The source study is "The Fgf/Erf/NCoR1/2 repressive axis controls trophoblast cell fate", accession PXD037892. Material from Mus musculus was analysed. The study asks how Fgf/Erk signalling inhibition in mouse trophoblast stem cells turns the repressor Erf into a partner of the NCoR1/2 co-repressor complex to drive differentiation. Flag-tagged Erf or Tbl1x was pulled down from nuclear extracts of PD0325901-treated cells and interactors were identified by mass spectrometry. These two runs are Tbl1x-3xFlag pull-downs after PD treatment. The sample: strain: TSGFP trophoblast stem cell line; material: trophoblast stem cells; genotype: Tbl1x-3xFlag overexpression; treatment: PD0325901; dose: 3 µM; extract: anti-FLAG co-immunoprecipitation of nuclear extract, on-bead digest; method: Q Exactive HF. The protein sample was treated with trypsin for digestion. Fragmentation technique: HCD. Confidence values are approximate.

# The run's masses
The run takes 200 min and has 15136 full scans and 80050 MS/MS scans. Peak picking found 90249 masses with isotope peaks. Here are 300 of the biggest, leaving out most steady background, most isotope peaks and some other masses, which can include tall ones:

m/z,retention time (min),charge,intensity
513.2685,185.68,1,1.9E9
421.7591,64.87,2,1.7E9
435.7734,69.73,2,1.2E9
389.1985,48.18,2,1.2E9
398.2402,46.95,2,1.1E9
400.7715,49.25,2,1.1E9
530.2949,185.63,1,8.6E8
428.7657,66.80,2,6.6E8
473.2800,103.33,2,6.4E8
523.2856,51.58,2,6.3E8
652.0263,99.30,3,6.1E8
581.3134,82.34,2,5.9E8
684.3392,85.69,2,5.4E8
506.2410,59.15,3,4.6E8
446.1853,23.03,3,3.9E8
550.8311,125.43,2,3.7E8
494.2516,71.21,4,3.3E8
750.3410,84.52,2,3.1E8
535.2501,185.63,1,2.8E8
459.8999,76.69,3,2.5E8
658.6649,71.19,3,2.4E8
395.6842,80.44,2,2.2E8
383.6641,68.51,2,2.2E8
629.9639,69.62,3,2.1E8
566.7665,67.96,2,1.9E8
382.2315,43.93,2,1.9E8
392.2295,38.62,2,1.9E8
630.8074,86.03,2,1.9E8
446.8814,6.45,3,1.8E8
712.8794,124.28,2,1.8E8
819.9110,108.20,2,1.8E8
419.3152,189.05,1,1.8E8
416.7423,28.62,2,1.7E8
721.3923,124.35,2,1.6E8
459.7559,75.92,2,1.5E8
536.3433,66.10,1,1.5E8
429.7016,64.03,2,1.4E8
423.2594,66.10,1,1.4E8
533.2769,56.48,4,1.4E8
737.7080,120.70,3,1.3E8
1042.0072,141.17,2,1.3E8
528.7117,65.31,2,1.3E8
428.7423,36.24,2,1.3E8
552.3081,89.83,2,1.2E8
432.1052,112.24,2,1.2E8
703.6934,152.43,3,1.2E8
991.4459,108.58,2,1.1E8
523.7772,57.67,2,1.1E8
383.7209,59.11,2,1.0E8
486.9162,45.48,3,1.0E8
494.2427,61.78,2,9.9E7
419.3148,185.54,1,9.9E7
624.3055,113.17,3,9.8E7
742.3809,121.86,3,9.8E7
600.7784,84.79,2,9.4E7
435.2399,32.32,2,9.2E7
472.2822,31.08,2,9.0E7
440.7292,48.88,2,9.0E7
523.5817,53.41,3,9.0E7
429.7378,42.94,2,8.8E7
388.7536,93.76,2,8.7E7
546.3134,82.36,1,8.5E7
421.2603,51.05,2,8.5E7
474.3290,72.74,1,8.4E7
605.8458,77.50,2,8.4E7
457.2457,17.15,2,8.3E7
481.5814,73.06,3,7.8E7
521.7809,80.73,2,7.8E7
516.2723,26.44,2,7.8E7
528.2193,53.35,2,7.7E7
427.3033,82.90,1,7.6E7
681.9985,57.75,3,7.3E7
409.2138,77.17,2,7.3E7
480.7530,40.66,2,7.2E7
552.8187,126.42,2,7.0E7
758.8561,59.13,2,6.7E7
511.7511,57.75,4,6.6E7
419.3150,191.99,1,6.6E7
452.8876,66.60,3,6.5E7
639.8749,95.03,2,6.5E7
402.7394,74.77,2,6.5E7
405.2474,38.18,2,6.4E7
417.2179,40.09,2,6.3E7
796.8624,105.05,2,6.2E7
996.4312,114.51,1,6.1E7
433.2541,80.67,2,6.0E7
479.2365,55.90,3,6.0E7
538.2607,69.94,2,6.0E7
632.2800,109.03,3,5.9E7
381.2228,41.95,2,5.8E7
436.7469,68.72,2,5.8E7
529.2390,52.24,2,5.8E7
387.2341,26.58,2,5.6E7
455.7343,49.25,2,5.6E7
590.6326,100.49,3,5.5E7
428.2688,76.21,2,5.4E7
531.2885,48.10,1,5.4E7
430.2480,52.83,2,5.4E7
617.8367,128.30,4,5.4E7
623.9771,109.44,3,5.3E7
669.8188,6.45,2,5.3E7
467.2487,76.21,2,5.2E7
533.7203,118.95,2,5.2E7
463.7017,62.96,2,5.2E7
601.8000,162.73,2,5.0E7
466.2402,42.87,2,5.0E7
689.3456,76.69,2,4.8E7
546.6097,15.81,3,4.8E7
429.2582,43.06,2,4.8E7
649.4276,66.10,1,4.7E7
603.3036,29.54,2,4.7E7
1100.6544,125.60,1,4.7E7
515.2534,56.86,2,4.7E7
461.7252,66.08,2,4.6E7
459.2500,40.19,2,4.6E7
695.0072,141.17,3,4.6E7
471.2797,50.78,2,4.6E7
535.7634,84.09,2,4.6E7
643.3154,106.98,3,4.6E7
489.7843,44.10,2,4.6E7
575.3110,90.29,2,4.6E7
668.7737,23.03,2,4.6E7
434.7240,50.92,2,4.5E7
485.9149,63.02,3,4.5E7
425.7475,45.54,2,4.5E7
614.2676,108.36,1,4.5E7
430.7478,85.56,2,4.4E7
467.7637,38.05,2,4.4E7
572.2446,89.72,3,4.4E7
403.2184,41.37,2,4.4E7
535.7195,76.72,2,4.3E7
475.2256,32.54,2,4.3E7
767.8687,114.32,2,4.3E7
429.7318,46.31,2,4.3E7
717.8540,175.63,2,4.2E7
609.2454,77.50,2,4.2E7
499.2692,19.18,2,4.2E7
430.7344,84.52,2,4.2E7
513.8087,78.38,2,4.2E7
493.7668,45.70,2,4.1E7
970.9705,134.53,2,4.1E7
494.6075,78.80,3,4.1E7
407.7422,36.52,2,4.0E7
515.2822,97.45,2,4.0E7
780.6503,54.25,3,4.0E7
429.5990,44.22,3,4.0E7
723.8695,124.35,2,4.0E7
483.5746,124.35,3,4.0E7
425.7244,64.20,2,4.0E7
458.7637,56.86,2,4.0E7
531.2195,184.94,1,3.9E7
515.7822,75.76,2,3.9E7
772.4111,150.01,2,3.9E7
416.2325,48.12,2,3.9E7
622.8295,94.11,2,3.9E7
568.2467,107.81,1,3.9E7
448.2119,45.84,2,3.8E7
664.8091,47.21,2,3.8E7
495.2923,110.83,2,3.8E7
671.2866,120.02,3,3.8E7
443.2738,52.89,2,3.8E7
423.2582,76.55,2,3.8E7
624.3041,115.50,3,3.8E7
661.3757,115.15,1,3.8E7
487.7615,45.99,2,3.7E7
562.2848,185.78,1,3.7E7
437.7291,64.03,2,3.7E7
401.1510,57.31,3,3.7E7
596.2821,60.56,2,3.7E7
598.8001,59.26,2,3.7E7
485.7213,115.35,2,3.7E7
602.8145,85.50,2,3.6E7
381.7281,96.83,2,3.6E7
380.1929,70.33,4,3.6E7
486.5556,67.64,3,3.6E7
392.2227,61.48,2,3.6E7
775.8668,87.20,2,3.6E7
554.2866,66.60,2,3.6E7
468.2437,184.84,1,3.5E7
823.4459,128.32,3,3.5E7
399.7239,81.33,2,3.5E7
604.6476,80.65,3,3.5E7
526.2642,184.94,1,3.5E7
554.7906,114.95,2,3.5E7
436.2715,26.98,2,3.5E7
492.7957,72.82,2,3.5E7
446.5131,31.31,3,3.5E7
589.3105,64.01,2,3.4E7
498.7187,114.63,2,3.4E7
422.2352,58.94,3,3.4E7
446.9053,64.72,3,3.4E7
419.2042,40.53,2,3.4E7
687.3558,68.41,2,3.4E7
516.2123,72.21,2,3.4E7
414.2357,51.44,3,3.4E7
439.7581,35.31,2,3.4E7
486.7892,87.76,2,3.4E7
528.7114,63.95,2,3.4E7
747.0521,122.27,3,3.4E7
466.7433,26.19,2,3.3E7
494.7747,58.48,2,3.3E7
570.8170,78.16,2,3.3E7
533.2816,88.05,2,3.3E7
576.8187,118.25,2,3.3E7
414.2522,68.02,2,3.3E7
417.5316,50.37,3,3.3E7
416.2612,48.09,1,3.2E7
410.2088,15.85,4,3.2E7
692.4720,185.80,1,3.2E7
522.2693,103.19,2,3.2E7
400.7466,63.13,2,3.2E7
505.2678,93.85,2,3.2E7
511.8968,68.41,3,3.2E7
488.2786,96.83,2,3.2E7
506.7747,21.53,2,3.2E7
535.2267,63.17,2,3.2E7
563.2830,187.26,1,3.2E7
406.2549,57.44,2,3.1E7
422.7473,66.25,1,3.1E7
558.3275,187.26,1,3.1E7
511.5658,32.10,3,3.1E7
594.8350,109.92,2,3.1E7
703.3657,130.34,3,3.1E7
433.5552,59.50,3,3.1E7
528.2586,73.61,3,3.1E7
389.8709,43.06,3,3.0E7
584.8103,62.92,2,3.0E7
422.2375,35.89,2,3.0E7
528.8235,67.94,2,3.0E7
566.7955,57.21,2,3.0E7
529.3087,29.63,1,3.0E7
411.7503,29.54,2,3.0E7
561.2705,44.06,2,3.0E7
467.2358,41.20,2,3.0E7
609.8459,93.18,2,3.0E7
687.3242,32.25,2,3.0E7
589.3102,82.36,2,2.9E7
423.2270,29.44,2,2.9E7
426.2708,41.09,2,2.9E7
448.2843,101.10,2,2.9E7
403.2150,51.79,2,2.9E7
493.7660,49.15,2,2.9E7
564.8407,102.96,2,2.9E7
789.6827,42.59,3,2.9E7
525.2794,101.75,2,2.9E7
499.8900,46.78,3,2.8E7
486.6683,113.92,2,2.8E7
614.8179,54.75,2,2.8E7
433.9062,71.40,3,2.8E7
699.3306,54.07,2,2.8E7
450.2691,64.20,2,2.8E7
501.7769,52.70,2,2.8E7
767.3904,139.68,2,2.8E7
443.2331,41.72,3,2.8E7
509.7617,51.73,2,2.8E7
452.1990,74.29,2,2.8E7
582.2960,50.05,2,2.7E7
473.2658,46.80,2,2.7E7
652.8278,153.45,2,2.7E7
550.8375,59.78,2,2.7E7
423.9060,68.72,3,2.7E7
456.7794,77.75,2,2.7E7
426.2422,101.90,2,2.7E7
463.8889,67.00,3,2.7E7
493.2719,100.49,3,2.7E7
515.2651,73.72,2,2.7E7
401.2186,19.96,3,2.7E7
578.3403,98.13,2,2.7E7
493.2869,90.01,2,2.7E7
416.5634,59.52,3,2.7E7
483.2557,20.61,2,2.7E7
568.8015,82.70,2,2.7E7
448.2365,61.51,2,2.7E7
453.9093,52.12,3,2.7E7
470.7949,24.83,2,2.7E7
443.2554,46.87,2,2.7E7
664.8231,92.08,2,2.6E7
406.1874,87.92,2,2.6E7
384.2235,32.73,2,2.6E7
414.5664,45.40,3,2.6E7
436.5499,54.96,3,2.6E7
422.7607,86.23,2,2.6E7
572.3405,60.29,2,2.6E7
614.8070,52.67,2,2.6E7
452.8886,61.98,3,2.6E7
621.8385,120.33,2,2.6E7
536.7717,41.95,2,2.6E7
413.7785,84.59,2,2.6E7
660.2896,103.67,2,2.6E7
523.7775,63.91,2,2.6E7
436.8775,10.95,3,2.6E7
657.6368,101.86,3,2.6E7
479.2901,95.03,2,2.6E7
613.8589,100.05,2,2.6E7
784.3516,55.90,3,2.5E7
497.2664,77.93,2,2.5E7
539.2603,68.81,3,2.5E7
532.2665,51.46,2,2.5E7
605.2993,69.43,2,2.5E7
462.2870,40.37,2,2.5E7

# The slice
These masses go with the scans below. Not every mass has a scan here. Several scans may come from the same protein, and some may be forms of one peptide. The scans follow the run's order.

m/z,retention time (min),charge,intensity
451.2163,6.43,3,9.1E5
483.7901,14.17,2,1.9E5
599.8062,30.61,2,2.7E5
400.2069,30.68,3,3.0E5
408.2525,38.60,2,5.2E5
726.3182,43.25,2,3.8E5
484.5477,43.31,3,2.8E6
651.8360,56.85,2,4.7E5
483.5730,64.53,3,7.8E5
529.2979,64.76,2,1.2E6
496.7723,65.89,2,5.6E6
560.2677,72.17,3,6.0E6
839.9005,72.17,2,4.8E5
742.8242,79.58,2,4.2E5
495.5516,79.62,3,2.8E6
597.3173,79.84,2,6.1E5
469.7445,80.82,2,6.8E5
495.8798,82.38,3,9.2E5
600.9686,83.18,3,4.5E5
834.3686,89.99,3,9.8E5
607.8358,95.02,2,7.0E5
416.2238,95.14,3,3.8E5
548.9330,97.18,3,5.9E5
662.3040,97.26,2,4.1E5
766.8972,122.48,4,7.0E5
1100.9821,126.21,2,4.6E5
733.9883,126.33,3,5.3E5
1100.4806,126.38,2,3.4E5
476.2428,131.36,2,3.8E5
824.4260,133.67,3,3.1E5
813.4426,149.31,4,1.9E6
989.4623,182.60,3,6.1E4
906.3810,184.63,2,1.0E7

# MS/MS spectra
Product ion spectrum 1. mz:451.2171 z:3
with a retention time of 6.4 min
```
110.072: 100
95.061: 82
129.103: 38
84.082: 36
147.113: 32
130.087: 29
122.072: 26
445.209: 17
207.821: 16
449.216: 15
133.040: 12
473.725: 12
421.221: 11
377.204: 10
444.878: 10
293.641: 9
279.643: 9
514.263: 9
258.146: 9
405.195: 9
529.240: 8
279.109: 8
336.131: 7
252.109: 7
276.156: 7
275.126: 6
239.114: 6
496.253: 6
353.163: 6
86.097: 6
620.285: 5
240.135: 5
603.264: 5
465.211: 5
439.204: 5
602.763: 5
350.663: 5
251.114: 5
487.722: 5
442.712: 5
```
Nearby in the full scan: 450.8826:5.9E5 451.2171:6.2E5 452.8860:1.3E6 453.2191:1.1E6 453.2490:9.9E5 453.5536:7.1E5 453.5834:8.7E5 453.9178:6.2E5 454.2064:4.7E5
Fragment ions: 84.082 -> immonium K-NH3; 86.097 -> immonium L/I; 129.103 -> y1-H2O; 130.087 -> y1-NH3; 147.113 -> y1; 258.146 -> b5^2; 276.156 -> y2; 279.643 -> y5-NH3^2; 405.195 -> y3; 445.209 -> prec-H2O^3; 603.264 -> b11^2
Possible sequences:
  VSEAKM(+15.99)DGIEEK	55%
  QTEDATKNTSEK	10%

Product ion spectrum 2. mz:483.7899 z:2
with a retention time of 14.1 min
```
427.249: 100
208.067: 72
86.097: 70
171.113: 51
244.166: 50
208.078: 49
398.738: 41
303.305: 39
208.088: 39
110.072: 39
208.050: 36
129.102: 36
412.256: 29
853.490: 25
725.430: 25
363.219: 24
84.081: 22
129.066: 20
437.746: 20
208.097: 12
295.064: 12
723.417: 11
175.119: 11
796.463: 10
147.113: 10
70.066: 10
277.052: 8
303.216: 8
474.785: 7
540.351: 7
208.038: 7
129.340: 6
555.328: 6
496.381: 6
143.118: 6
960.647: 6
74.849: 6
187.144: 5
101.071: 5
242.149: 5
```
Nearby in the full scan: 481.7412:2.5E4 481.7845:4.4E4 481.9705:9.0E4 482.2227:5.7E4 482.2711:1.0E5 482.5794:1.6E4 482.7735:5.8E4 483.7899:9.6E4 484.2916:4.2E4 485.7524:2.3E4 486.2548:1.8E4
Fragment ions: 70.066 -> immonium P; 84.081 -> immonium K-NH3; 86.097 -> immonium L/I; 101.071 -> immonium Q; 129.066 -> GA internal; 129.102 -> y1-H2O; 143.118 -> a2; 147.113 -> y1; 171.113 -> b2; 242.149 -> b3; 244.166 -> y2; 363.219 -> y7^2; 398.738 -> y8^2; 412.256 -> y4; 427.249 -> y9^2; 474.785 -> prec-H2O^2; 540.351 -> y5; 555.328 -> b6; 723.417 -> b8; 725.430 -> y7; 796.463 -> y8; 853.490 -> y9
Possible sequences:
  LGAGQKPAPK	99%

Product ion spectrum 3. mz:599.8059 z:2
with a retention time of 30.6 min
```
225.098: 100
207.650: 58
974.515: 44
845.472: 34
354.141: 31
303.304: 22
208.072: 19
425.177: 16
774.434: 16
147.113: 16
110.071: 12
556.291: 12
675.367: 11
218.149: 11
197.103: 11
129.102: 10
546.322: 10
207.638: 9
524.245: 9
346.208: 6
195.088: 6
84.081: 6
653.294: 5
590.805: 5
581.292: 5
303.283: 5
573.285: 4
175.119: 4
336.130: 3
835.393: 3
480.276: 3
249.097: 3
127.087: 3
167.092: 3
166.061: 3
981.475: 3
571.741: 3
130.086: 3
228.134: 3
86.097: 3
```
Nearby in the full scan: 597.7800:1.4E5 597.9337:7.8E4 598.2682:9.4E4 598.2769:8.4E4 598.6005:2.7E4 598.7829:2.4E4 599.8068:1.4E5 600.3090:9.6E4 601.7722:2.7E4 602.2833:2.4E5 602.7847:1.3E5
Fragment ions: 84.081 -> immonium K-NH3; 86.097 -> immonium L/I; 110.071 -> immonium H; 129.102 -> y1-H2O; 130.086 -> y1-NH3; 147.113 -> y1; 197.103 -> a2; 218.149 -> y2; 225.098 -> b2; 336.130 -> b3-H2O; 346.208 -> y3; 354.141 -> b3; 425.177 -> b4; 524.245 -> b5; 546.322 -> y5; 556.291 -> y10^2; 590.805 -> prec-H2O^2; 653.294 -> b6; 675.367 -> y6; 774.434 -> y7; 835.393 -> b8-H2O; 845.472 -> y8; 974.515 -> y9
Possible sequences:
  SHEAVESLQAK	99%

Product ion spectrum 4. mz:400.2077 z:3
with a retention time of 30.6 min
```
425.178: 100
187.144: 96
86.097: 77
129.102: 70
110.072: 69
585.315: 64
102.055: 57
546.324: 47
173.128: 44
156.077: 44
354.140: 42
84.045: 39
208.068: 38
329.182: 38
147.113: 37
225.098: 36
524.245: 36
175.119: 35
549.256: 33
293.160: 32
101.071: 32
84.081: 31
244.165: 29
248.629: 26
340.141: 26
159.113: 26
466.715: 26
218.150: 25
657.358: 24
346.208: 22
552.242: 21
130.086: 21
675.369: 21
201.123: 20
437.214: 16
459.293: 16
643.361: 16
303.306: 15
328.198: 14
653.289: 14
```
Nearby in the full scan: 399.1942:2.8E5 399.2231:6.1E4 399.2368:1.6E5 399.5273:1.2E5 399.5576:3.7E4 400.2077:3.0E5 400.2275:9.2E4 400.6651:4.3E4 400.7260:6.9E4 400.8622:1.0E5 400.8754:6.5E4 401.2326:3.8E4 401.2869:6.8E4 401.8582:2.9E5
The same neutral mass as scan 3, at another charge and at about the same time. Shared peaks include that scan's b4, b5, b6, y1, y2, y3, y5 and y6.
Fragment ions: 84.045 -> immonium E-H2O; 84.081 -> immonium K-NH3; 86.097 -> immonium L/I; 101.071 -> immonium Q; 102.055 -> immonium E; 110.072 -> immonium H; 129.102 -> y1-H2O; 130.086 -> y1-NH3; 147.113 -> y1; 201.123 -> y2-NH3; 218.150 -> y2; 225.098 -> b2; 328.198 -> y3-H2O; 329.182 -> y3-NH3; 346.208 -> y3; 354.140 -> b3; 425.178 -> b4; 437.214 -> HEAV internal; 459.293 -> y4; 524.245 -> b5; 546.324 -> y5; 653.289 -> b6; 657.358 -> y6-H2O; 675.369 -> y6
Possible sequences:
  SHEAVESLQAK	99%

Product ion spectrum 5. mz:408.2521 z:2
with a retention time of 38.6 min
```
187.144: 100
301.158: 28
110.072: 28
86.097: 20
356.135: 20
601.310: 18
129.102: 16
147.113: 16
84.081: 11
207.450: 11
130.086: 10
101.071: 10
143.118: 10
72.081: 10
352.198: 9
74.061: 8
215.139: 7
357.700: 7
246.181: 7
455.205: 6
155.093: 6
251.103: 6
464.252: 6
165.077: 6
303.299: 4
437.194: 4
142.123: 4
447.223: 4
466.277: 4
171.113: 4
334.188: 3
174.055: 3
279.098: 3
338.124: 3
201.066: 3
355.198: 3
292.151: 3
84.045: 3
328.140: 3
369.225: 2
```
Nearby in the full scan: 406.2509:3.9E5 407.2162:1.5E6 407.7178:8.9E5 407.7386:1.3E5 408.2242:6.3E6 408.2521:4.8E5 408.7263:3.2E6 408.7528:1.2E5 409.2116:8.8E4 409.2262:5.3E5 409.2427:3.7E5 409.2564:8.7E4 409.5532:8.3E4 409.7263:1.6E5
Fragment ions: none made
Possible sequences: no reliable match

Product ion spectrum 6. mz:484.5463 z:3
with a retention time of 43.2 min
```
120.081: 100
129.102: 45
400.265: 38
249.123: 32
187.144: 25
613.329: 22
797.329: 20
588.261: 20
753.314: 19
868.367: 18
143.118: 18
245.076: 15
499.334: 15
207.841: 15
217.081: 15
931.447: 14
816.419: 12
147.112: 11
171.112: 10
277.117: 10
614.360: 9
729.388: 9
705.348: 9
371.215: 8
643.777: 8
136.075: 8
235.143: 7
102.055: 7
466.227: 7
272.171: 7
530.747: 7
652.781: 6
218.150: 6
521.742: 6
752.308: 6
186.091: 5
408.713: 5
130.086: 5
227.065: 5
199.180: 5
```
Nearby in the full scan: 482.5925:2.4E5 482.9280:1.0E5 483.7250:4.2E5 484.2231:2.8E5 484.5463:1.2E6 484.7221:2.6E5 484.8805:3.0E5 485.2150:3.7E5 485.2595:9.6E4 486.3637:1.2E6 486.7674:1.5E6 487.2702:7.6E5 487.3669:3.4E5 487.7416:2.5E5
Fragment ions: 102.055 -> immonium E; 120.081 -> immonium F; 129.102 -> y1-H2O; 130.086 -> y1-NH3; 147.112 -> y1; 217.081 -> ED-CO internal; 227.065 -> ED-H2O internal; 245.076 -> ED internal; 249.123 -> a2; 277.117 -> b2; 400.265 -> y3; 408.713 -> y7^2; 466.227 -> y8^2; 499.334 -> y4; 521.742 -> y9-H2O^2; 530.747 -> y9^2; 588.261 -> y10^2; 614.360 -> y5; 643.777 -> y11-H2O^2; 652.781 -> y11^2; 729.388 -> y6; 816.419 -> y7; 931.447 -> y8
Possible sequences:
  FEDEDSDDVPRK	99%

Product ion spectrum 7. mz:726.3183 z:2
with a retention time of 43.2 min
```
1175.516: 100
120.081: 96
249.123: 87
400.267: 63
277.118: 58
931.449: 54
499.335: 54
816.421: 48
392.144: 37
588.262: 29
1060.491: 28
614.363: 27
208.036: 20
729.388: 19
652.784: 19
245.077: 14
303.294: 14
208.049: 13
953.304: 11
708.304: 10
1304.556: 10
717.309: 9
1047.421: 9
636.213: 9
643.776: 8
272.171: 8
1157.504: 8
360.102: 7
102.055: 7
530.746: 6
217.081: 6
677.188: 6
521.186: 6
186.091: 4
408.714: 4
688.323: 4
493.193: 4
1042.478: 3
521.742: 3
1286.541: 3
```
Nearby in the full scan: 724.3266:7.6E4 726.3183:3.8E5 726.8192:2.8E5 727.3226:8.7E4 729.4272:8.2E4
Same neutral mass as scan 6, at another charge and at about the same time. Shared peaks include that scan's y5, y6, y7, y7^2, y8, y9^2, y10^2 and y11^2.
Fragment ions: 102.055 -> immonium E; 120.081 -> immonium F; 217.081 -> ED-CO internal; 245.077 -> ED internal; 249.123 -> a2; 277.118 -> b2; 360.102 -> DED internal; 392.144 -> b3; 400.267 -> y3; 408.714 -> y7^2; 493.193 -> a4; 499.335 -> y4; 521.186 -> b4; 521.742 -> y9-H2O^2; 530.746 -> y9^2; 588.262 -> y10^2; 614.363 -> y5; 636.213 -> b5; 643.776 -> y11-H2O^2; 652.784 -> y11^2; 717.309 -> prec-H2O^2; 729.388 -> y6; 816.421 -> y7; 931.449 -> y8; 953.304 -> b8; 1042.478 -> y9-H2O; 1060.491 -> y9; 1157.504 -> y10-H2O; 1175.516 -> y10; 1286.541 -> y11-H2O; 1304.556 -> y11
Possible sequences:
  FEDEDSDDVPRK	99%

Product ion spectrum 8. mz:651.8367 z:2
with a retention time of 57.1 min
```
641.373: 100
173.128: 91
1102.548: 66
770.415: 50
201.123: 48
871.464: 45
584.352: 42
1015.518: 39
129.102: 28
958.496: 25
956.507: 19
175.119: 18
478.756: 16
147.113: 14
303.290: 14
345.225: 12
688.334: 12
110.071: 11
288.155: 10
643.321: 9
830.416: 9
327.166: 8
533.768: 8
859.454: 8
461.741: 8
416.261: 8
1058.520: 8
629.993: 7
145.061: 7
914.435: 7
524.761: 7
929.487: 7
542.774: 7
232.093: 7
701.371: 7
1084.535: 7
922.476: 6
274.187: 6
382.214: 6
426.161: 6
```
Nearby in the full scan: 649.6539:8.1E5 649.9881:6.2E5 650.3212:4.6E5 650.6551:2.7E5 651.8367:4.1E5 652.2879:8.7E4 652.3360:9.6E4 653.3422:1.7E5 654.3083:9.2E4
Fragment ions: 145.061 -> SG internal; 173.128 -> a2; 175.119 -> y1; 201.123 -> b2; 232.093 -> SGS internal; 274.187 -> y2; 288.155 -> b3; 327.166 -> b4-H2O; 345.225 -> y3; 416.261 -> y4; 542.774 -> y12-H2O^2; 584.352 -> y6; 641.373 -> y7; 643.321 -> prec-NH3^2; 770.415 -> y8; 871.464 -> y9; 958.496 -> y10; 1015.518 -> y11; 1084.535 -> y12-H2O; 1102.548 -> y12
Possible sequences:
  SLSGSTEGPAAAVR	99%

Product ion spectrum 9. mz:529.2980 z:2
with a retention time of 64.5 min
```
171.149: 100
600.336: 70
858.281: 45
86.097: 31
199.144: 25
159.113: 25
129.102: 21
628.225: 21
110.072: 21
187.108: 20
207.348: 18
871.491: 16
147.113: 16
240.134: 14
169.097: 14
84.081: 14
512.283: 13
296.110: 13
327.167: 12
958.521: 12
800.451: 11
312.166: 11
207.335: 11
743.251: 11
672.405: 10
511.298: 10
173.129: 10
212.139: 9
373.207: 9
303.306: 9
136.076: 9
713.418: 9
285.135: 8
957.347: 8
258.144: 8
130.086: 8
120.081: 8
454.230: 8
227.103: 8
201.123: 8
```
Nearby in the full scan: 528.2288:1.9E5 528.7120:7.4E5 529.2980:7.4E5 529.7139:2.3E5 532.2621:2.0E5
Fragment ions: 84.081 -> immonium K-NH3; 86.097 -> immonium L/I; 129.102 -> y1-H2O; 130.086 -> y1-NH3; 147.113 -> y1; 159.113 -> a2; 169.097 -> b2-H2O; 187.108 -> b2; 240.134 -> b3-H2O; 258.144 -> b3; 327.167 -> b4-H2O; 454.230 -> PEVQ internal; 600.336 -> y5; 713.418 -> y6; 800.451 -> y7; 871.491 -> y8; 958.521 -> y9
Possible sequences:
  VSASIPEVQK	99%

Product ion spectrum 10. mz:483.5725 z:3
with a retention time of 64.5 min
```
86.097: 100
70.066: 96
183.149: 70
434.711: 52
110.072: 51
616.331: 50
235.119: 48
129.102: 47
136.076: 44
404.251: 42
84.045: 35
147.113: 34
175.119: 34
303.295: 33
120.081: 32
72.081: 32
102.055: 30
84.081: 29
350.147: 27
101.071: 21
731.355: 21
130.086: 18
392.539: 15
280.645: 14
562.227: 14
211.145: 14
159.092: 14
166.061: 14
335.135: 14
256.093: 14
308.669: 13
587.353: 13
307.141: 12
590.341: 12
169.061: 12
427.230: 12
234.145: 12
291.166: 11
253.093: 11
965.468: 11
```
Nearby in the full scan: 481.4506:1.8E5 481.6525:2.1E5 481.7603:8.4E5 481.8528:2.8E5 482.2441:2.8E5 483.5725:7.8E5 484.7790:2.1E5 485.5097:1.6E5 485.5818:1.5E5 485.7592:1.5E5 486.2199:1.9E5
Fragment ions: 70.066 -> immonium P; 84.045 -> immonium E-H2O; 84.081 -> immonium K-NH3; 86.097 -> immonium L/I; 102.055 -> a1; 110.072 -> immonium H; 129.102 -> y1-H2O; 130.086 -> y1-NH3; 147.113 -> y1; 169.061 -> b2-H2O; 183.149 -> PI-CO internal; 211.145 -> PI internal; 234.145 -> y2; 235.119 -> PH internal; 253.093 -> HD internal; 256.093 -> b3-H2O; 291.166 -> y3; 308.669 -> y6^2; 350.147 -> PHD internal; 392.539 -> y11^3; 404.251 -> y4; 434.711 -> y8^2; 562.227 -> PHDPD internal; 616.331 -> y6; 731.355 -> y7; 965.468 -> y9
Possible sequences:
  EGSPIPHDPDLGSK	99%

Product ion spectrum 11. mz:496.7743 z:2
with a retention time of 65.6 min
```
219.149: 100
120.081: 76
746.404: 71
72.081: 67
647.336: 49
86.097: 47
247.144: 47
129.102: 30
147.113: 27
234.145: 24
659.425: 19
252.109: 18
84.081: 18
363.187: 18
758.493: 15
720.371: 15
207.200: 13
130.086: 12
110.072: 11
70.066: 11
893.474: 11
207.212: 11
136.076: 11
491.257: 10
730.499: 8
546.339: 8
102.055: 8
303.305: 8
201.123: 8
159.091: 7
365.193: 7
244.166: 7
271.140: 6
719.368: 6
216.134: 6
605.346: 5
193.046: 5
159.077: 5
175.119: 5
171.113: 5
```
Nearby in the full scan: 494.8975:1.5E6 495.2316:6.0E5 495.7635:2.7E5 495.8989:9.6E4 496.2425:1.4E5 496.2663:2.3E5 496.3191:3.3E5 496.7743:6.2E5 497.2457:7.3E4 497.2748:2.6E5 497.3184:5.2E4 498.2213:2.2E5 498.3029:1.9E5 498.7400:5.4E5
Fragment ions: 72.081 -> immonium V; 84.081 -> immonium K-NH3; 86.097 -> immonium L/I; 102.055 -> immonium E; 120.081 -> immonium F; 129.102 -> y1-H2O; 130.086 -> y1-NH3; 147.113 -> y1; 201.123 -> IS internal; 219.149 -> a2; 247.144 -> b2; 271.140 -> VGN internal; 363.187 -> y3; 365.193 -> y7-NH3^2; 647.336 -> y6; 746.404 -> y7; 893.474 -> y8
Possible sequences:
  VFVGNISEK	95%

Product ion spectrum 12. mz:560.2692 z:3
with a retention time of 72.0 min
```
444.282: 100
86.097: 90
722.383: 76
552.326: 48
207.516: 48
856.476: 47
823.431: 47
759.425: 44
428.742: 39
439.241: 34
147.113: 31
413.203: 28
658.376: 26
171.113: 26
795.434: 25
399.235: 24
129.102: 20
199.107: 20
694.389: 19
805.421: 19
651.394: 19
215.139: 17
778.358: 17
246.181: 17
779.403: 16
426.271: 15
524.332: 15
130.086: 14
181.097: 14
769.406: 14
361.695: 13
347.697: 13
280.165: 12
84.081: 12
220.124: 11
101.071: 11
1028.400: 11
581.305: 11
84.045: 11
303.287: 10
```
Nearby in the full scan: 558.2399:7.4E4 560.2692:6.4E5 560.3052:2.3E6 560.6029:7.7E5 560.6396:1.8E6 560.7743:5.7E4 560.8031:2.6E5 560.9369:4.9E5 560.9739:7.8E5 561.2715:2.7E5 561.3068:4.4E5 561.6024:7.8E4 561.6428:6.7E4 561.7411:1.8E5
Fragment ions: 84.045 -> immonium Q-NH3; 84.081 -> immonium K-NH3; 86.097 -> immonium L/I; 101.071 -> immonium Q; 129.102 -> y1-H2O; 130.086 -> y1-NH3; 147.113 -> y1; 220.124 -> b4^2; 246.181 -> y2; 439.241 -> b4; 524.332 -> a5; 552.326 -> b5; 651.394 -> b6; 778.358 -> y8; 1028.400 -> y10
Possible sequences:
  RGPQLVC(+45.99)TGSDDGTVK	90%

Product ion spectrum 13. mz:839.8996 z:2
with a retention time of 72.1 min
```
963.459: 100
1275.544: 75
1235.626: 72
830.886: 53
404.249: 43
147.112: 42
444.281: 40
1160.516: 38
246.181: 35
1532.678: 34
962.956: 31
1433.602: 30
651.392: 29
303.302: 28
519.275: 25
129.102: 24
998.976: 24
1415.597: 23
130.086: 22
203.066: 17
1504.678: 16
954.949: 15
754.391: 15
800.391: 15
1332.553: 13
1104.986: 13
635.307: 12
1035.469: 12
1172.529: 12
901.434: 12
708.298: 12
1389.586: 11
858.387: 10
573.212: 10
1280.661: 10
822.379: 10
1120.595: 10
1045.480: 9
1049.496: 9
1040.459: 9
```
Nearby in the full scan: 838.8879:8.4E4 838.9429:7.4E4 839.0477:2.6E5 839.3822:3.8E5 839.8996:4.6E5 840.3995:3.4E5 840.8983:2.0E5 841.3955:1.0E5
The same neutral mass as scan 12, at another charge and at about the same time. The peaks in common include scan 12's b6, y1 and y2.
Fragment ions: 129.102 -> y1-H2O; 130.086 -> y1-NH3; 147.112 -> y1; 203.066 -> SD internal; 246.181 -> y2; 404.249 -> y4; 519.275 -> y5; 651.392 -> b6; 708.298 -> b14-H2O^2; 800.391 -> b7; 830.886 -> prec-H2O^2; 901.434 -> b8; 1045.480 -> b10; 1160.516 -> b11; 1275.544 -> b12; 1332.553 -> b13; 1415.597 -> b14-H2O; 1433.602 -> b14; 1504.678 -> y15-H2O; 1532.678 -> b15
Possible sequences:
  RGPQLVC(+45.99)TGSDDGTVK	99%

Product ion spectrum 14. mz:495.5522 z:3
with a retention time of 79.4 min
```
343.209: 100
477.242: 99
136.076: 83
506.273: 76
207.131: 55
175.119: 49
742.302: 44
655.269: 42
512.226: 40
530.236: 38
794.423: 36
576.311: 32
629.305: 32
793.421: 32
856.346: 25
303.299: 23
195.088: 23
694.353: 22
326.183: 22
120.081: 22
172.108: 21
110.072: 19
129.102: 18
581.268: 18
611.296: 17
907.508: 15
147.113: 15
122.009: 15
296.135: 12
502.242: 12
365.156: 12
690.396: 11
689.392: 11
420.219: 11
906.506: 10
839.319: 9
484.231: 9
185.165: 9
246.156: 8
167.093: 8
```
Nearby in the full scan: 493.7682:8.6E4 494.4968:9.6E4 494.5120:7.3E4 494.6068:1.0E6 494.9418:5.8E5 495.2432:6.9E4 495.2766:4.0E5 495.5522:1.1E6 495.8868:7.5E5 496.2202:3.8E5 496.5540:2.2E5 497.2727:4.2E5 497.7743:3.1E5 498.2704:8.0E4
Fragment ions: 110.072 -> immonium H; 120.081 -> immonium F; 136.076 -> immonium Y; 167.093 -> a2; 172.108 -> y3^2; 175.119 -> y1; 195.088 -> b2; 246.156 -> y2; 296.135 -> b3; 326.183 -> y3-NH3; 343.209 -> y3; 365.156 -> b4-H2O; 502.242 -> a5; 506.273 -> y4; 512.226 -> b5-H2O; 530.236 -> b5; 611.296 -> b6-H2O; 629.305 -> b6; 655.269 -> y5; 742.302 -> y6; 839.319 -> y7-NH3; 856.346 -> y7
Possible sequences:
  GHTSFVNSC(+45.99)YPAR	99%
Further peaks fit a co-eluting peptide: SQIHDIVLVGGSTR (3+), giving 420.219 -> y4; 477.242 -> y5; 576.311 -> y6; 581.268 -> b5; 689.392 -> y7; 694.353 -> b6; 793.421 -> b7; 906.506 -> b8

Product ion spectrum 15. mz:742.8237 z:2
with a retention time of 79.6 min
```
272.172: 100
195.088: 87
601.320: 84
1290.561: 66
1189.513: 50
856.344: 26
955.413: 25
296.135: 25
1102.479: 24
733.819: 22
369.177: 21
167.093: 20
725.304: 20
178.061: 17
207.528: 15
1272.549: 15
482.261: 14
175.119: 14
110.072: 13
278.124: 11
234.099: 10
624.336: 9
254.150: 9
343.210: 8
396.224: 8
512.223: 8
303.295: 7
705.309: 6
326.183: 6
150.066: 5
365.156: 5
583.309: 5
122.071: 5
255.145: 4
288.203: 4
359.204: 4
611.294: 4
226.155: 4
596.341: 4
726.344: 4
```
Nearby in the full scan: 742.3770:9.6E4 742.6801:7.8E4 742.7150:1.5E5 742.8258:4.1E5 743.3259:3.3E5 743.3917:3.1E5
Same neutral mass as scan 14, in a different charge state and at about the same time. The peaks in common include that scan's b2, b3, y1, y3 and y7.
Fragment ions: 110.072 -> immonium H; 167.093 -> a2; 175.119 -> y1; 195.088 -> b2; 278.124 -> b3-H2O; 296.135 -> b3; 326.183 -> y3-NH3; 343.210 -> y3; 365.156 -> b4-H2O; 512.223 -> b5-H2O; 611.294 -> b6-H2O; 705.309 -> y12-H2O^2; 733.819 -> prec-H2O^2; 856.344 -> y7; 955.413 -> y8; 1102.479 -> y9; 1189.513 -> y10; 1272.549 -> y11-H2O; 1290.561 -> y11
Possible sequences:
  GHTSFVNSC(+45.99)YPAR	98%

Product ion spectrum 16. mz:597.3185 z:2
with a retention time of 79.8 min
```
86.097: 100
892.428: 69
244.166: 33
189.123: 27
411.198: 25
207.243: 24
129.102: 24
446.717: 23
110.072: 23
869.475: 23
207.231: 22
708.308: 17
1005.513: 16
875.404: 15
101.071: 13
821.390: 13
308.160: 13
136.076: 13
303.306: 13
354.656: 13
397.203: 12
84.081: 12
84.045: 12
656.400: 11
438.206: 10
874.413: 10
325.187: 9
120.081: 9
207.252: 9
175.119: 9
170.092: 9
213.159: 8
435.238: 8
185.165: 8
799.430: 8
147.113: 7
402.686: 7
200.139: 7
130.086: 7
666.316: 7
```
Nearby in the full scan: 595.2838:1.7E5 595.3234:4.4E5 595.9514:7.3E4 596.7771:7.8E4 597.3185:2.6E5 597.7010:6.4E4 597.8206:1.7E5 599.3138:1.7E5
Fragment ions: none made
Possible sequences: unidentified

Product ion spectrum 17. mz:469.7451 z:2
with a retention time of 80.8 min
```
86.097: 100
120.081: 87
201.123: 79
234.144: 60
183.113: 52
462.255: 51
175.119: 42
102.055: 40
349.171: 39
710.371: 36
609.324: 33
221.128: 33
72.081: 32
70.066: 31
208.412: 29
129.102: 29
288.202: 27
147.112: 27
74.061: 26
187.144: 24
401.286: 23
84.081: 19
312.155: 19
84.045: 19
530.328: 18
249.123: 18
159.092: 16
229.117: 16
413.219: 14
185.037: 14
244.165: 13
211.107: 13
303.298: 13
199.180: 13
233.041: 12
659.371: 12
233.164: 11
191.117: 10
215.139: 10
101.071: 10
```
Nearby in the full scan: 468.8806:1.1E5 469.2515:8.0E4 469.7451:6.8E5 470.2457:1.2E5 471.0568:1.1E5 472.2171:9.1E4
Fragment ions: 72.081 -> immonium V; 74.061 -> immonium T; 84.045 -> immonium E-H2O; 84.081 -> immonium K-NH3; 86.097 -> immonium L/I; 102.055 -> a1; 120.081 -> immonium F; 129.102 -> y1-H2O; 147.112 -> y1; 201.123 -> a2; 211.107 -> b2-H2O; 221.128 -> TF-CO internal; 229.117 -> b2; 234.144 -> y2; 249.123 -> TF internal; 312.155 -> b3-H2O; 349.171 -> y3; 462.255 -> y4; 609.324 -> y5; 710.371 -> y6
Possible sequences:
  EVTFLDSK	99%

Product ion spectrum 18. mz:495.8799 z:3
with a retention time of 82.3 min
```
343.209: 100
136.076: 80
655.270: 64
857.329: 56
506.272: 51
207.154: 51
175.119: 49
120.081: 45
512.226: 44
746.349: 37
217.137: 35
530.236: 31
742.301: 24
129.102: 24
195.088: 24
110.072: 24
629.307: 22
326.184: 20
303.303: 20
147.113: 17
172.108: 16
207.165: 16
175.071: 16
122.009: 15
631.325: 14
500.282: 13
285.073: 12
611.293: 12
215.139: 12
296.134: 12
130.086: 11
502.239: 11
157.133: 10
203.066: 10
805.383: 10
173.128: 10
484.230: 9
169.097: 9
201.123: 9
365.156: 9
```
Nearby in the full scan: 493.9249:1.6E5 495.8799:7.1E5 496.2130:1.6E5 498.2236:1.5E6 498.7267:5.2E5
Compared with scan 14, the neutral mass is about 0.98 Da heavier. The peaks in common include that scan's b5, b6, y1, y3, y3^2, y4, y5 and y6. Moved by the same mass: that scan's y7 to 857.329.
Fragment ions: 110.072 -> immonium H; 120.081 -> immonium F; 136.076 -> immonium Y; 169.097 -> PA internal; 172.108 -> y3^2; 175.071 -> N(+0.98)S-CO internal; 175.119 -> y1; 195.088 -> b2; 203.066 -> N(+0.98)S internal; 296.134 -> b3; 326.184 -> y3-NH3; 343.209 -> y3; 365.156 -> b4-H2O; 502.239 -> a5; 506.272 -> y4; 512.226 -> b5-H2O; 530.236 -> b5; 611.293 -> b6-H2O; 629.307 -> b6; 655.270 -> y5; 742.301 -> y6; 857.329 -> y7
Possible sequences:
  GHTSFVN(+0.98)SC(+45.99)YPAR	99%

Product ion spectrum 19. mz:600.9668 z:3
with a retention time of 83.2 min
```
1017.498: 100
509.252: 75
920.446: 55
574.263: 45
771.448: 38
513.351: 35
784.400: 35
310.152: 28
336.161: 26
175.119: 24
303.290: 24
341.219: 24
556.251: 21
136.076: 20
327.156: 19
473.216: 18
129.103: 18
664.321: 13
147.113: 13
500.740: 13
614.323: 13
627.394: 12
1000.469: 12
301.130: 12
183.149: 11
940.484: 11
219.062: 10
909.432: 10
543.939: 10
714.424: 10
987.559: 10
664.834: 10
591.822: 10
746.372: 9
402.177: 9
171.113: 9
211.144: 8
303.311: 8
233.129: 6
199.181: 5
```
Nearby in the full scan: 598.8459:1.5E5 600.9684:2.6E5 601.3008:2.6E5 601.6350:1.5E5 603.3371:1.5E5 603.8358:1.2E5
Fragment ions: 136.076 -> immonium Y; 175.119 -> y1; 183.149 -> PL-CO internal; 211.144 -> PL internal; 301.130 -> HY internal; 310.152 -> b3; 327.156 -> b6-H2O^2; 336.161 -> b6^2; 402.177 -> HYT internal; 473.216 -> b4; 500.740 -> y9-NH3^2; 509.252 -> y9^2; 513.351 -> y4; 556.251 -> b5-H2O; 574.263 -> b5; 614.323 -> y11^2; 627.394 -> y5; 714.424 -> y6; 746.372 -> y13^2; 771.448 -> y7; 784.400 -> b7; 920.446 -> y8; 1000.469 -> y9-NH3; 1017.498 -> y9
Possible sequences:
  TAHYTPLPC(+45.99)GSNPLKR	99%

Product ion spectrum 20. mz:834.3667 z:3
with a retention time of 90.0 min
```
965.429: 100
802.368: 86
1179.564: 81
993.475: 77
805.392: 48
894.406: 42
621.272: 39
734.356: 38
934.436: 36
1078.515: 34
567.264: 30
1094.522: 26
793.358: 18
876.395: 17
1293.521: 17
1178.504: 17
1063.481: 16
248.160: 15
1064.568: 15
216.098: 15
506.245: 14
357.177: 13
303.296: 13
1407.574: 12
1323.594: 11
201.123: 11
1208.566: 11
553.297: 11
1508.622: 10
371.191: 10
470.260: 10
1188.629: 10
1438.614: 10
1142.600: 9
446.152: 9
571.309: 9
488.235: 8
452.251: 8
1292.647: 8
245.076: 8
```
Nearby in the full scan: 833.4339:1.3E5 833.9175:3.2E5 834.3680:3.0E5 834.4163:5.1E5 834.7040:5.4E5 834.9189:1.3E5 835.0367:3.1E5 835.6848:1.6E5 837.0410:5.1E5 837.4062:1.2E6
Fragment ions: 201.123 -> TV internal; 216.098 -> TN internal; 245.076 -> DE internal; 248.160 -> y2; 446.152 -> TNDD internal; 488.235 -> y4-H2O; 506.245 -> y4; 567.264 -> b6; 621.272 -> y5; 734.356 -> y6; 793.358 -> b8; 805.392 -> y7; 876.395 -> b9-H2O; 894.406 -> b9; 934.436 -> y8; 993.475 -> b10; 1063.481 -> y9; 1094.522 -> b11; 1178.504 -> y10; 1208.566 -> b12; 1293.521 -> y11; 1323.594 -> b13; 1407.574 -> y12; 1438.614 -> b14; 1508.622 -> y13
Possible sequences:
  AN(-17.03)GNARPETVTNDDEEALDEETK	35%
  ANGN(-17.03)ARPETVTNDDEEALDEETK	35%

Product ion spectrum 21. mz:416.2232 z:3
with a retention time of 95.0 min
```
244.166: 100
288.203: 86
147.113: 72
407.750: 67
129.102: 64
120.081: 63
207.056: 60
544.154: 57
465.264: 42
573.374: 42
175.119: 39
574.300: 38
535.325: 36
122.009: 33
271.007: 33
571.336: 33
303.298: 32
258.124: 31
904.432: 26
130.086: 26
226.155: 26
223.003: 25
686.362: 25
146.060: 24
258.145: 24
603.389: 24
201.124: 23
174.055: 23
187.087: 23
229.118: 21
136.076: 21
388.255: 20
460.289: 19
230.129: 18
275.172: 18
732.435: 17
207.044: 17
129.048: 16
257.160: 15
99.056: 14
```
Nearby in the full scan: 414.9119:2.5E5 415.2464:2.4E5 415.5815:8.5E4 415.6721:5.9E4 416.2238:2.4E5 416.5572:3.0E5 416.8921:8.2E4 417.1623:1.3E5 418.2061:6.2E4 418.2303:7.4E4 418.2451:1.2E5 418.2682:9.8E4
Fragment ions: 120.081 -> immonium F; 129.102 -> y1-H2O; 130.086 -> y1-NH3; 147.113 -> y1; 226.155 -> y2-H2O; 244.166 -> y2; 407.750 -> y7^2; 465.264 -> y8^2; 574.300 -> y9^2
Possible sequences:
  VW(+31.99)DVRPFAPK	90%

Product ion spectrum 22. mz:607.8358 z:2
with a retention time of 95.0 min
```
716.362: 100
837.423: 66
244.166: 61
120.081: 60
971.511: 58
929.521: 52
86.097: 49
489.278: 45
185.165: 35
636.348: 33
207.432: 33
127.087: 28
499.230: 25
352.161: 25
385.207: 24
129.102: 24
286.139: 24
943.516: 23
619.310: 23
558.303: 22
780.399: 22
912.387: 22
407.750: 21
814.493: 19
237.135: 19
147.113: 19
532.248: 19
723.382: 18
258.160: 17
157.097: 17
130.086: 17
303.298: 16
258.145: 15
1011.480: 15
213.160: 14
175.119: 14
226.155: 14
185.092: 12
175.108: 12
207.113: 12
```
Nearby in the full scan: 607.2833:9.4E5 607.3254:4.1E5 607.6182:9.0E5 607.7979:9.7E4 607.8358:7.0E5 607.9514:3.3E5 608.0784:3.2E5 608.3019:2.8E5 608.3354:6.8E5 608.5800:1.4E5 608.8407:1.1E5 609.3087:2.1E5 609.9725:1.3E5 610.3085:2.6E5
Compared with scan 21, the neutral mass is about 31.99 Da lighter. The peaks in common include scan 21's y1, y2 and y7^2. Moved by the same mass, divided by the ion's charge: scan 21's y9^2 to 558.303.
Fragment ions: 120.081 -> immonium F; 129.102 -> y1-H2O; 130.086 -> y1-NH3; 147.113 -> y1; 226.155 -> y2-H2O; 244.166 -> y2; 258.160 -> a2; 407.750 -> y7^2; 558.303 -> y9^2; 814.493 -> y7; 929.521 -> y8; 943.516 -> a8; 971.511 -> b8
Possible sequences:
  VWDVRPFAPK	99%

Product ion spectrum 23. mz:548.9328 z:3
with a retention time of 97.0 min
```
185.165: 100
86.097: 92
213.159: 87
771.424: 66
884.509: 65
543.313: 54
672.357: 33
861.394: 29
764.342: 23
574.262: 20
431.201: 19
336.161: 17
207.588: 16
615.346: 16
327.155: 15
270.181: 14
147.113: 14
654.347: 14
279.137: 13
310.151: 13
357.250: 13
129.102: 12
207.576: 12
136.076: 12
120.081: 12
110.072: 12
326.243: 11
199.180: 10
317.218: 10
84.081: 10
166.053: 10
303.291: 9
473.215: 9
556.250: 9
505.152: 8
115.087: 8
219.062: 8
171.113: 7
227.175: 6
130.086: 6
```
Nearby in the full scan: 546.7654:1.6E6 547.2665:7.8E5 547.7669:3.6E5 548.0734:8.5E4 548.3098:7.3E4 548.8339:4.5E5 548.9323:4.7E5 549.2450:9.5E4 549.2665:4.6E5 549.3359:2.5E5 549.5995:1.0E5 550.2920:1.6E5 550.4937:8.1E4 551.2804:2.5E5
Compared with scan 19, the neutral mass is about 156.10 Da lighter. Shared peaks include that scan's b3, b4, b5 and b6^2. Moved by the same mass, divided by the ion's charge: scan 19's y4 to 357.250 (y3 here), y7 to 615.346 (y6 here), y8 to 764.342 (y7 here), y9 to 861.394 (y8 here), y9^2 to 431.201 (y8^2 here).
Fragment ions: 84.081 -> immonium K-NH3; 86.097 -> immonium L/I; 110.072 -> immonium H; 129.102 -> y1-H2O; 130.086 -> y1-NH3; 136.076 -> immonium Y; 147.113 -> y1; 310.151 -> b3; 327.155 -> b6-H2O^2; 336.161 -> b6^2; 357.250 -> y3; 431.201 -> y8^2; 473.215 -> b4; 505.152 -> PC(+45.99)GSN internal; 556.250 -> b5-H2O; 574.262 -> b5; 615.346 -> y6; 764.342 -> y7; 861.394 -> y8
Possible sequences:
  TAHYTPLPC(+45.99)GSNPLK	99%

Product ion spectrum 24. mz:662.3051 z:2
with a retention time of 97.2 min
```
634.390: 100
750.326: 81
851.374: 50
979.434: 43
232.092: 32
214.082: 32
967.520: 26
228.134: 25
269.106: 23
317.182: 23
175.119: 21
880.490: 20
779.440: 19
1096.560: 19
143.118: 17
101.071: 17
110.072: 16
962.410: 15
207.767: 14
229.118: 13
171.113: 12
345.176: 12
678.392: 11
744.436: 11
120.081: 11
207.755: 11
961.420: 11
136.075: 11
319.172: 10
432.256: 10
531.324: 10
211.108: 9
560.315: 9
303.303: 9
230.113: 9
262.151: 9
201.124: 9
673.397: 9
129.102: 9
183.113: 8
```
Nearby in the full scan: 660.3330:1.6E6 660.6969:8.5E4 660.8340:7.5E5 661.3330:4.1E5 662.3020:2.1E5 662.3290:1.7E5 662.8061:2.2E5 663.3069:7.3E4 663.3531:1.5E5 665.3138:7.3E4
Fragment ions: 101.071 -> immonium Q; 175.119 -> y1; 214.082 -> b3-H2O; 232.092 -> b3; 262.151 -> y2; 317.182 -> a4; 345.176 -> b4; 750.326 -> y6; 851.374 -> y7; 961.420 -> y8-H2O; 962.410 -> y8-NH3; 979.434 -> y8
Possible sequences:
  SSGLQTPEC(+45.99)LSR	99%

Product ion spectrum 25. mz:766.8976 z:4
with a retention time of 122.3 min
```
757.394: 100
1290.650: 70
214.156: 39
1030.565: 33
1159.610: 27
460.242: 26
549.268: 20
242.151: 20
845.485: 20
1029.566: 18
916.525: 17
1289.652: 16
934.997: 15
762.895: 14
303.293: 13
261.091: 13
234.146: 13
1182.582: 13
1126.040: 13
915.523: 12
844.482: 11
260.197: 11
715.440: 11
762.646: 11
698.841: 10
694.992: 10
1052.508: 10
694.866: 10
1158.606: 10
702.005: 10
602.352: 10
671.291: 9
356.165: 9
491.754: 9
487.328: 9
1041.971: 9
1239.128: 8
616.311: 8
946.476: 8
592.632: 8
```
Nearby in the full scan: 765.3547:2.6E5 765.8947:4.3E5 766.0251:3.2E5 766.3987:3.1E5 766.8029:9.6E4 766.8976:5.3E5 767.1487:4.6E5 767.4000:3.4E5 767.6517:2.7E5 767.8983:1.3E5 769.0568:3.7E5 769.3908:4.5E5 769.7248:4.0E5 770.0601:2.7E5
Fragment ions: 234.146 -> y2; 460.242 -> y4; 491.754 -> b8^2; 549.268 -> b9^2; 698.841 -> b12^2; 702.005 -> b18^3; 762.646 -> prec-NH3^4; 762.895 -> prec-NH3^4 isotope; 934.997 -> y16^2; 1052.508 -> b18^2; 1126.040 -> b19^2; 1182.582 -> b20^2; 1239.128 -> b21^2
Possible sequences:
  DRKPLQEDDVAEIQHAEEFLIKPESK	90%

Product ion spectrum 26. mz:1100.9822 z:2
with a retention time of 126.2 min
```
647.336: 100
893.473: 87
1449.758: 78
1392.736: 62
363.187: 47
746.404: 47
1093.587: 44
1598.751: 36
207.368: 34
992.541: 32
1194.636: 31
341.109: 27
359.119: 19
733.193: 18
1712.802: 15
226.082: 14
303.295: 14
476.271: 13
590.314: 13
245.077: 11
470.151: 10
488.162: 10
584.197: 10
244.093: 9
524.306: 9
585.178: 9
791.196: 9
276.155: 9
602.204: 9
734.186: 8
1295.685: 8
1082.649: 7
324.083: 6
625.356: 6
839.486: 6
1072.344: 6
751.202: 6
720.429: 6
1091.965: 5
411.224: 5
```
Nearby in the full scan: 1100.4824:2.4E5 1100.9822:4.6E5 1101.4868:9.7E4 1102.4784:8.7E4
Fragment ions: 226.082 -> b2-H2O; 244.093 -> b2; 245.077 -> DE internal; 276.155 -> y2; 341.109 -> b3-H2O; 359.119 -> b3; 363.187 -> y3; 470.151 -> b4-H2O; 476.271 -> y4; 488.162 -> b4; 584.197 -> b5-H2O; 585.178 -> b5-NH3; 590.314 -> y5; 602.204 -> b5; 647.336 -> y6; 733.193 -> b6-H2O; 746.404 -> y7; 751.202 -> b6; 791.196 -> b7-NH3; 893.473 -> y8; 992.541 -> y9; 1091.965 -> prec-NH3^2; 1093.587 -> y10; 1194.636 -> y11; 1295.685 -> y12; 1392.736 -> y13; 1449.758 -> y14; 1598.751 -> y15; 1712.802 -> y16
Possible sequences:
  ENDENC(+45.99)GPTTTVFVGNISEK as its M+1 isotope	99%

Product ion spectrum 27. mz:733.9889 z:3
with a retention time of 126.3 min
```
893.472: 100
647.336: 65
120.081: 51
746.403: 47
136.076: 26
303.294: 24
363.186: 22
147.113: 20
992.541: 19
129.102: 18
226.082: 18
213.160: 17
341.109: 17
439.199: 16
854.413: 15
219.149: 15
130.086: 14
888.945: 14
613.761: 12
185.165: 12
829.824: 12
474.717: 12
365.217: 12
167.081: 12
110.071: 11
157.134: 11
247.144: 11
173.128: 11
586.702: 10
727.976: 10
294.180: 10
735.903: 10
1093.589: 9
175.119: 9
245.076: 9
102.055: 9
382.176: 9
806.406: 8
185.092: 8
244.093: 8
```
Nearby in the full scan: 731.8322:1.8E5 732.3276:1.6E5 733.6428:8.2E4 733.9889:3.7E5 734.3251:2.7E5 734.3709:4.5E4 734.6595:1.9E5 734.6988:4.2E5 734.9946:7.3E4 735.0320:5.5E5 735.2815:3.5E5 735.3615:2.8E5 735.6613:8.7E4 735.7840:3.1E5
Against scan 11, the neutral mass is about 1207.41 Da heavier. Recurring here: that scan's y1, y3, y6, y7 and y8.
Fragment ions: 102.055 -> a1; 120.081 -> immonium F; 129.102 -> y1-H2O; 130.086 -> y1-NH3; 147.113 -> y1; 219.149 -> VF-CO internal; 226.082 -> b2-H2O; 244.093 -> b2; 245.076 -> DE internal; 247.144 -> VF internal; 341.109 -> b3-H2O; 363.186 -> y3; 647.336 -> y6; 746.403 -> y7; 893.472 -> y8; 992.541 -> y9; 1093.589 -> y10
Possible sequences:
  ENDENC(+45.99)GPTTTVFVGNISEK	90%

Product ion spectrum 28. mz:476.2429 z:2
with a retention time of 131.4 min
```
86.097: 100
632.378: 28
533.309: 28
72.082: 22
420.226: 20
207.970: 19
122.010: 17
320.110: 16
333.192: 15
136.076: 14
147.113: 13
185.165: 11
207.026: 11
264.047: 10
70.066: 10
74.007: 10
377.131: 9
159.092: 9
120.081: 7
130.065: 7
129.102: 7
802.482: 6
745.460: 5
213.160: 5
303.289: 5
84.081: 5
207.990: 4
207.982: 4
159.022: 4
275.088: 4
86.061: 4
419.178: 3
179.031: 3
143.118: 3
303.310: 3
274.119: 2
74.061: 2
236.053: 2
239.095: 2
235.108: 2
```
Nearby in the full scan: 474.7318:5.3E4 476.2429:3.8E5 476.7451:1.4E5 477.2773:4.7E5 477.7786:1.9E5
Fragment ions: 72.082 -> immonium V; 84.081 -> immonium K-NH3; 86.097 -> immonium L/I; 122.010 -> a1; 129.102 -> y1-H2O; 147.113 -> y1; 159.092 -> immonium W; 179.031 -> a2; 185.165 -> LV-CO internal; 207.026 -> b2; 213.160 -> LV internal; 274.119 -> SW internal; 320.110 -> b3; 333.192 -> y2; 419.178 -> b4; 420.226 -> y3; 533.309 -> y4; 632.378 -> y5; 745.460 -> y6; 802.482 -> y7
Possible sequences:
  C(+45.99)GLVLSWK	99%

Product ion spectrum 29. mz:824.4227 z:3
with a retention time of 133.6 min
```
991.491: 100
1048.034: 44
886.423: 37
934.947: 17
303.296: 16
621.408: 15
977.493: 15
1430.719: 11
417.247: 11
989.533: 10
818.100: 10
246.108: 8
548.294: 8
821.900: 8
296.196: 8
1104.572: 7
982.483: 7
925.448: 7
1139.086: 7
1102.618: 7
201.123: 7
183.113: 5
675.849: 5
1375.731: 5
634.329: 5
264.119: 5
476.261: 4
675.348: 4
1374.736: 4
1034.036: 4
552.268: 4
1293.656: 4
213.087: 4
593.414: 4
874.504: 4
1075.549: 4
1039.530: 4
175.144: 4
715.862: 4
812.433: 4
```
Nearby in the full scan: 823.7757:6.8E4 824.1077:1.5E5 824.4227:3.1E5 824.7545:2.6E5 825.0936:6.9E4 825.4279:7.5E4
Fragment ions: 183.113 -> SI-H2O internal; 201.123 -> SI internal; 213.087 -> PD internal; 246.108 -> y3-H2O; 264.119 -> y3; 476.261 -> b5; 552.268 -> PDEPI internal; 715.862 -> b14^2; 821.900 -> b16^2; 886.423 -> b17^2; 934.947 -> b18^2; 982.483 -> b19-H2O^2; 991.491 -> b19^2; 1048.034 -> b20^2; 1075.549 -> b11; 1104.572 -> b21^2; 1139.086 -> b22-H2O^2; 1293.656 -> b13; 1430.719 -> b14
Possible sequences:
  LPGHAGSINEVAFHPDEPIILSAS	90%

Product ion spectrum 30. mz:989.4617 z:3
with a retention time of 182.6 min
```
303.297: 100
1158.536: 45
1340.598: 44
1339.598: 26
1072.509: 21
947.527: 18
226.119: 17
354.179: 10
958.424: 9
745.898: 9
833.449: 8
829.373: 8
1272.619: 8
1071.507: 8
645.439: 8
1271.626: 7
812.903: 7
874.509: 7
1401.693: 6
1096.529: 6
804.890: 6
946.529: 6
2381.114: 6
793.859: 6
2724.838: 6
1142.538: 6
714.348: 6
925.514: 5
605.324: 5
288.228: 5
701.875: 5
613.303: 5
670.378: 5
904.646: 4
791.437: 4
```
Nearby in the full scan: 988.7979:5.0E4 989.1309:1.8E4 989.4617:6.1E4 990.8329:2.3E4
Fragment ions: 354.179 -> PQQ internal; 613.303 -> y5; 670.378 -> b6; 714.348 -> y6; 812.903 -> y14^2; 829.373 -> y7; 833.449 -> b7; 946.529 -> b8; 947.527 -> b8 isotope; 958.424 -> y8; 1071.507 -> y9; 1072.509 -> y9 isotope; 1158.536 -> y10; 1271.626 -> y11; 1339.598 -> b11; 1340.598 -> b11 isotope
Possible sequences:
  KLELADYLC(+45.99)EDPQQLSLEDTFSTMK as its M+3 isotope	85%

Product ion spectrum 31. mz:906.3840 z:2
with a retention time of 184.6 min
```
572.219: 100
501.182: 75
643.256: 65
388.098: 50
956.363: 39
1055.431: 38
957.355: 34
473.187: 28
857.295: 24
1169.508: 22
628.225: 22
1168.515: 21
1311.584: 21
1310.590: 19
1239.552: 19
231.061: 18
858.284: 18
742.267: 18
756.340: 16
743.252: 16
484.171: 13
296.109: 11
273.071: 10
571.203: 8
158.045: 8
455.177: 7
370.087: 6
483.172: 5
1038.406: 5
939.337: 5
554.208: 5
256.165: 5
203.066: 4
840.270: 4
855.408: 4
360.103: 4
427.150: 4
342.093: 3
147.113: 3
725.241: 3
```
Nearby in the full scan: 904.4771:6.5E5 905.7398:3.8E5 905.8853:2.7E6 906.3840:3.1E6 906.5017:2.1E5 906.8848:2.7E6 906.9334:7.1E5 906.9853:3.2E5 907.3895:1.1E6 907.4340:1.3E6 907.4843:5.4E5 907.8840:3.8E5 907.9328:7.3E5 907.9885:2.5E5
Fragment ions: none made
Possible sequences: unidentified

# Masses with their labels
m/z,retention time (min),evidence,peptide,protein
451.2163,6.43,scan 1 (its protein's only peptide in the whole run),VSEAKM(+15.99)DGIEEK (uncertain),"Fadd, if the peptide is right (rests on one peptide)"
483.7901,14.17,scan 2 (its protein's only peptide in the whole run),LGAGQKPAPK,Aurka (rests on one peptide)
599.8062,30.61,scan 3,SHEAVESLQAK,Bltp3a
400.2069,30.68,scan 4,SHEAVESLQAK,Bltp3a
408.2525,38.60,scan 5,unassigned,-
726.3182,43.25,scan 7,FEDEDSDDVPRK,Rbm25
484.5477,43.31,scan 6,FEDEDSDDVPRK,Rbm25
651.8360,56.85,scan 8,SLSGSTEGPAAAVR,Bltp3a
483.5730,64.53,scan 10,EGSPIPHDPDLGSK,Foxk1
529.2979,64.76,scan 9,VSASIPEVQK,Inf2
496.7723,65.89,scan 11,VFVGNISEK,Rbm25
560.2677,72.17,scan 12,RGPQLVC(+45.99)TGSDDGTVK,Snrnp40
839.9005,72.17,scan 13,RGPQLVC(+45.99)TGSDDGTVK,Snrnp40
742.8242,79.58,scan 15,GHTSFVNSC(+45.99)YPAR,Snrnp40
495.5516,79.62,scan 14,GHTSFVNSC(+45.99)YPAR,Snrnp40
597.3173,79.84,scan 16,unassigned,-
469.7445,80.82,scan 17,EVTFLDSK,Inf2
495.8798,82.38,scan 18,GHTSFVN(+0.98)SC(+45.99)YPAR,Snrnp40
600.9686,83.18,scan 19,TAHYTPLPC(+45.99)GSNPLKR,Dkc1
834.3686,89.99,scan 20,AN(-17.03)GNARPETVTNDDEEALDEETK (only a guess),"Rbm25, if the peptide is right"
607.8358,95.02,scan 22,VWDVRPFAPK,Snrnp40
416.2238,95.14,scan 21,VW(+31.99)DVRPFAPK,Snrnp40
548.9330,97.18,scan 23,TAHYTPLPC(+45.99)GSNPLK,Dkc1
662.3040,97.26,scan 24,SSGLQTPEC(+45.99)LSR,Foxk1
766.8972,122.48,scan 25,DRKPLQEDDVAEIQHAEEFLIKPESK,Dkc1
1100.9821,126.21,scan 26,ENDENC(+45.99)GPTTTVFVGNISEK as its M+1 isotope,Rbm25
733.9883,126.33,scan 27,ENDENC(+45.99)GPTTTVFVGNISEK,Rbm25
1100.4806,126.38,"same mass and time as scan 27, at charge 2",ENDENC(+45.99)GPTTTVFVGNISEK,Rbm25
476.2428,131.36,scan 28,C(+45.99)GLVLSWK,Rbm25
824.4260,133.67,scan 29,LPGHAGSINEVAFHPDEPIILSAS,Snrnp40
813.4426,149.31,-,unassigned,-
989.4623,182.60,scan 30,KLELADYLC(+45.99)EDPQQLSLEDTFSTMK as its M+3 isotope,Inf2
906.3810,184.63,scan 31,unassigned,-

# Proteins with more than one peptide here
- Scans 3, 4 and 8: 2 peptides of MKIAA4127 protein (Bltp3a, Q570Z6). These scans cover residues 855-868 and 1041-1051 of its 1510 residues.
- Scans 6, 7, 11, 26, 27 and 28: 4 peptides of RNA-binding protein 25 (Rbm25, B2RY56). These scans cover residues 78-97, 110-117 and 693-704 of its 838 residues. Scan 20 may belong here too.
- Scans 9, 17 and 30: 3 peptides of Inverted formin-2 (Inf2, Q0GNC1). These scans cover residues 662-669, 887-896 and 923-947 of its 1273 residues.
- Scans 10 and 24: 2 peptides of Forkhead box protein K1 (Foxk1, P42128). These scans cover residues 417-442 of its 719 residues.
- Scans 12, 13, 14, 15, 18, 21, 22 and 29: 4 peptides of U5 small nuclear ribonucleoprotein 40 kDa protein (Snrnp40, Q6PE01). These scans cover residues 150-178, 262-271 and 324-347 of its 358 residues.
- Scans 19, 23 and 25: 3 peptides of H/ACA ribonucleoprotein complex subunit DKC1 (Dkc1, Q9ESX5). These scans cover residues 18-43 and 66-81 of its 509 residues.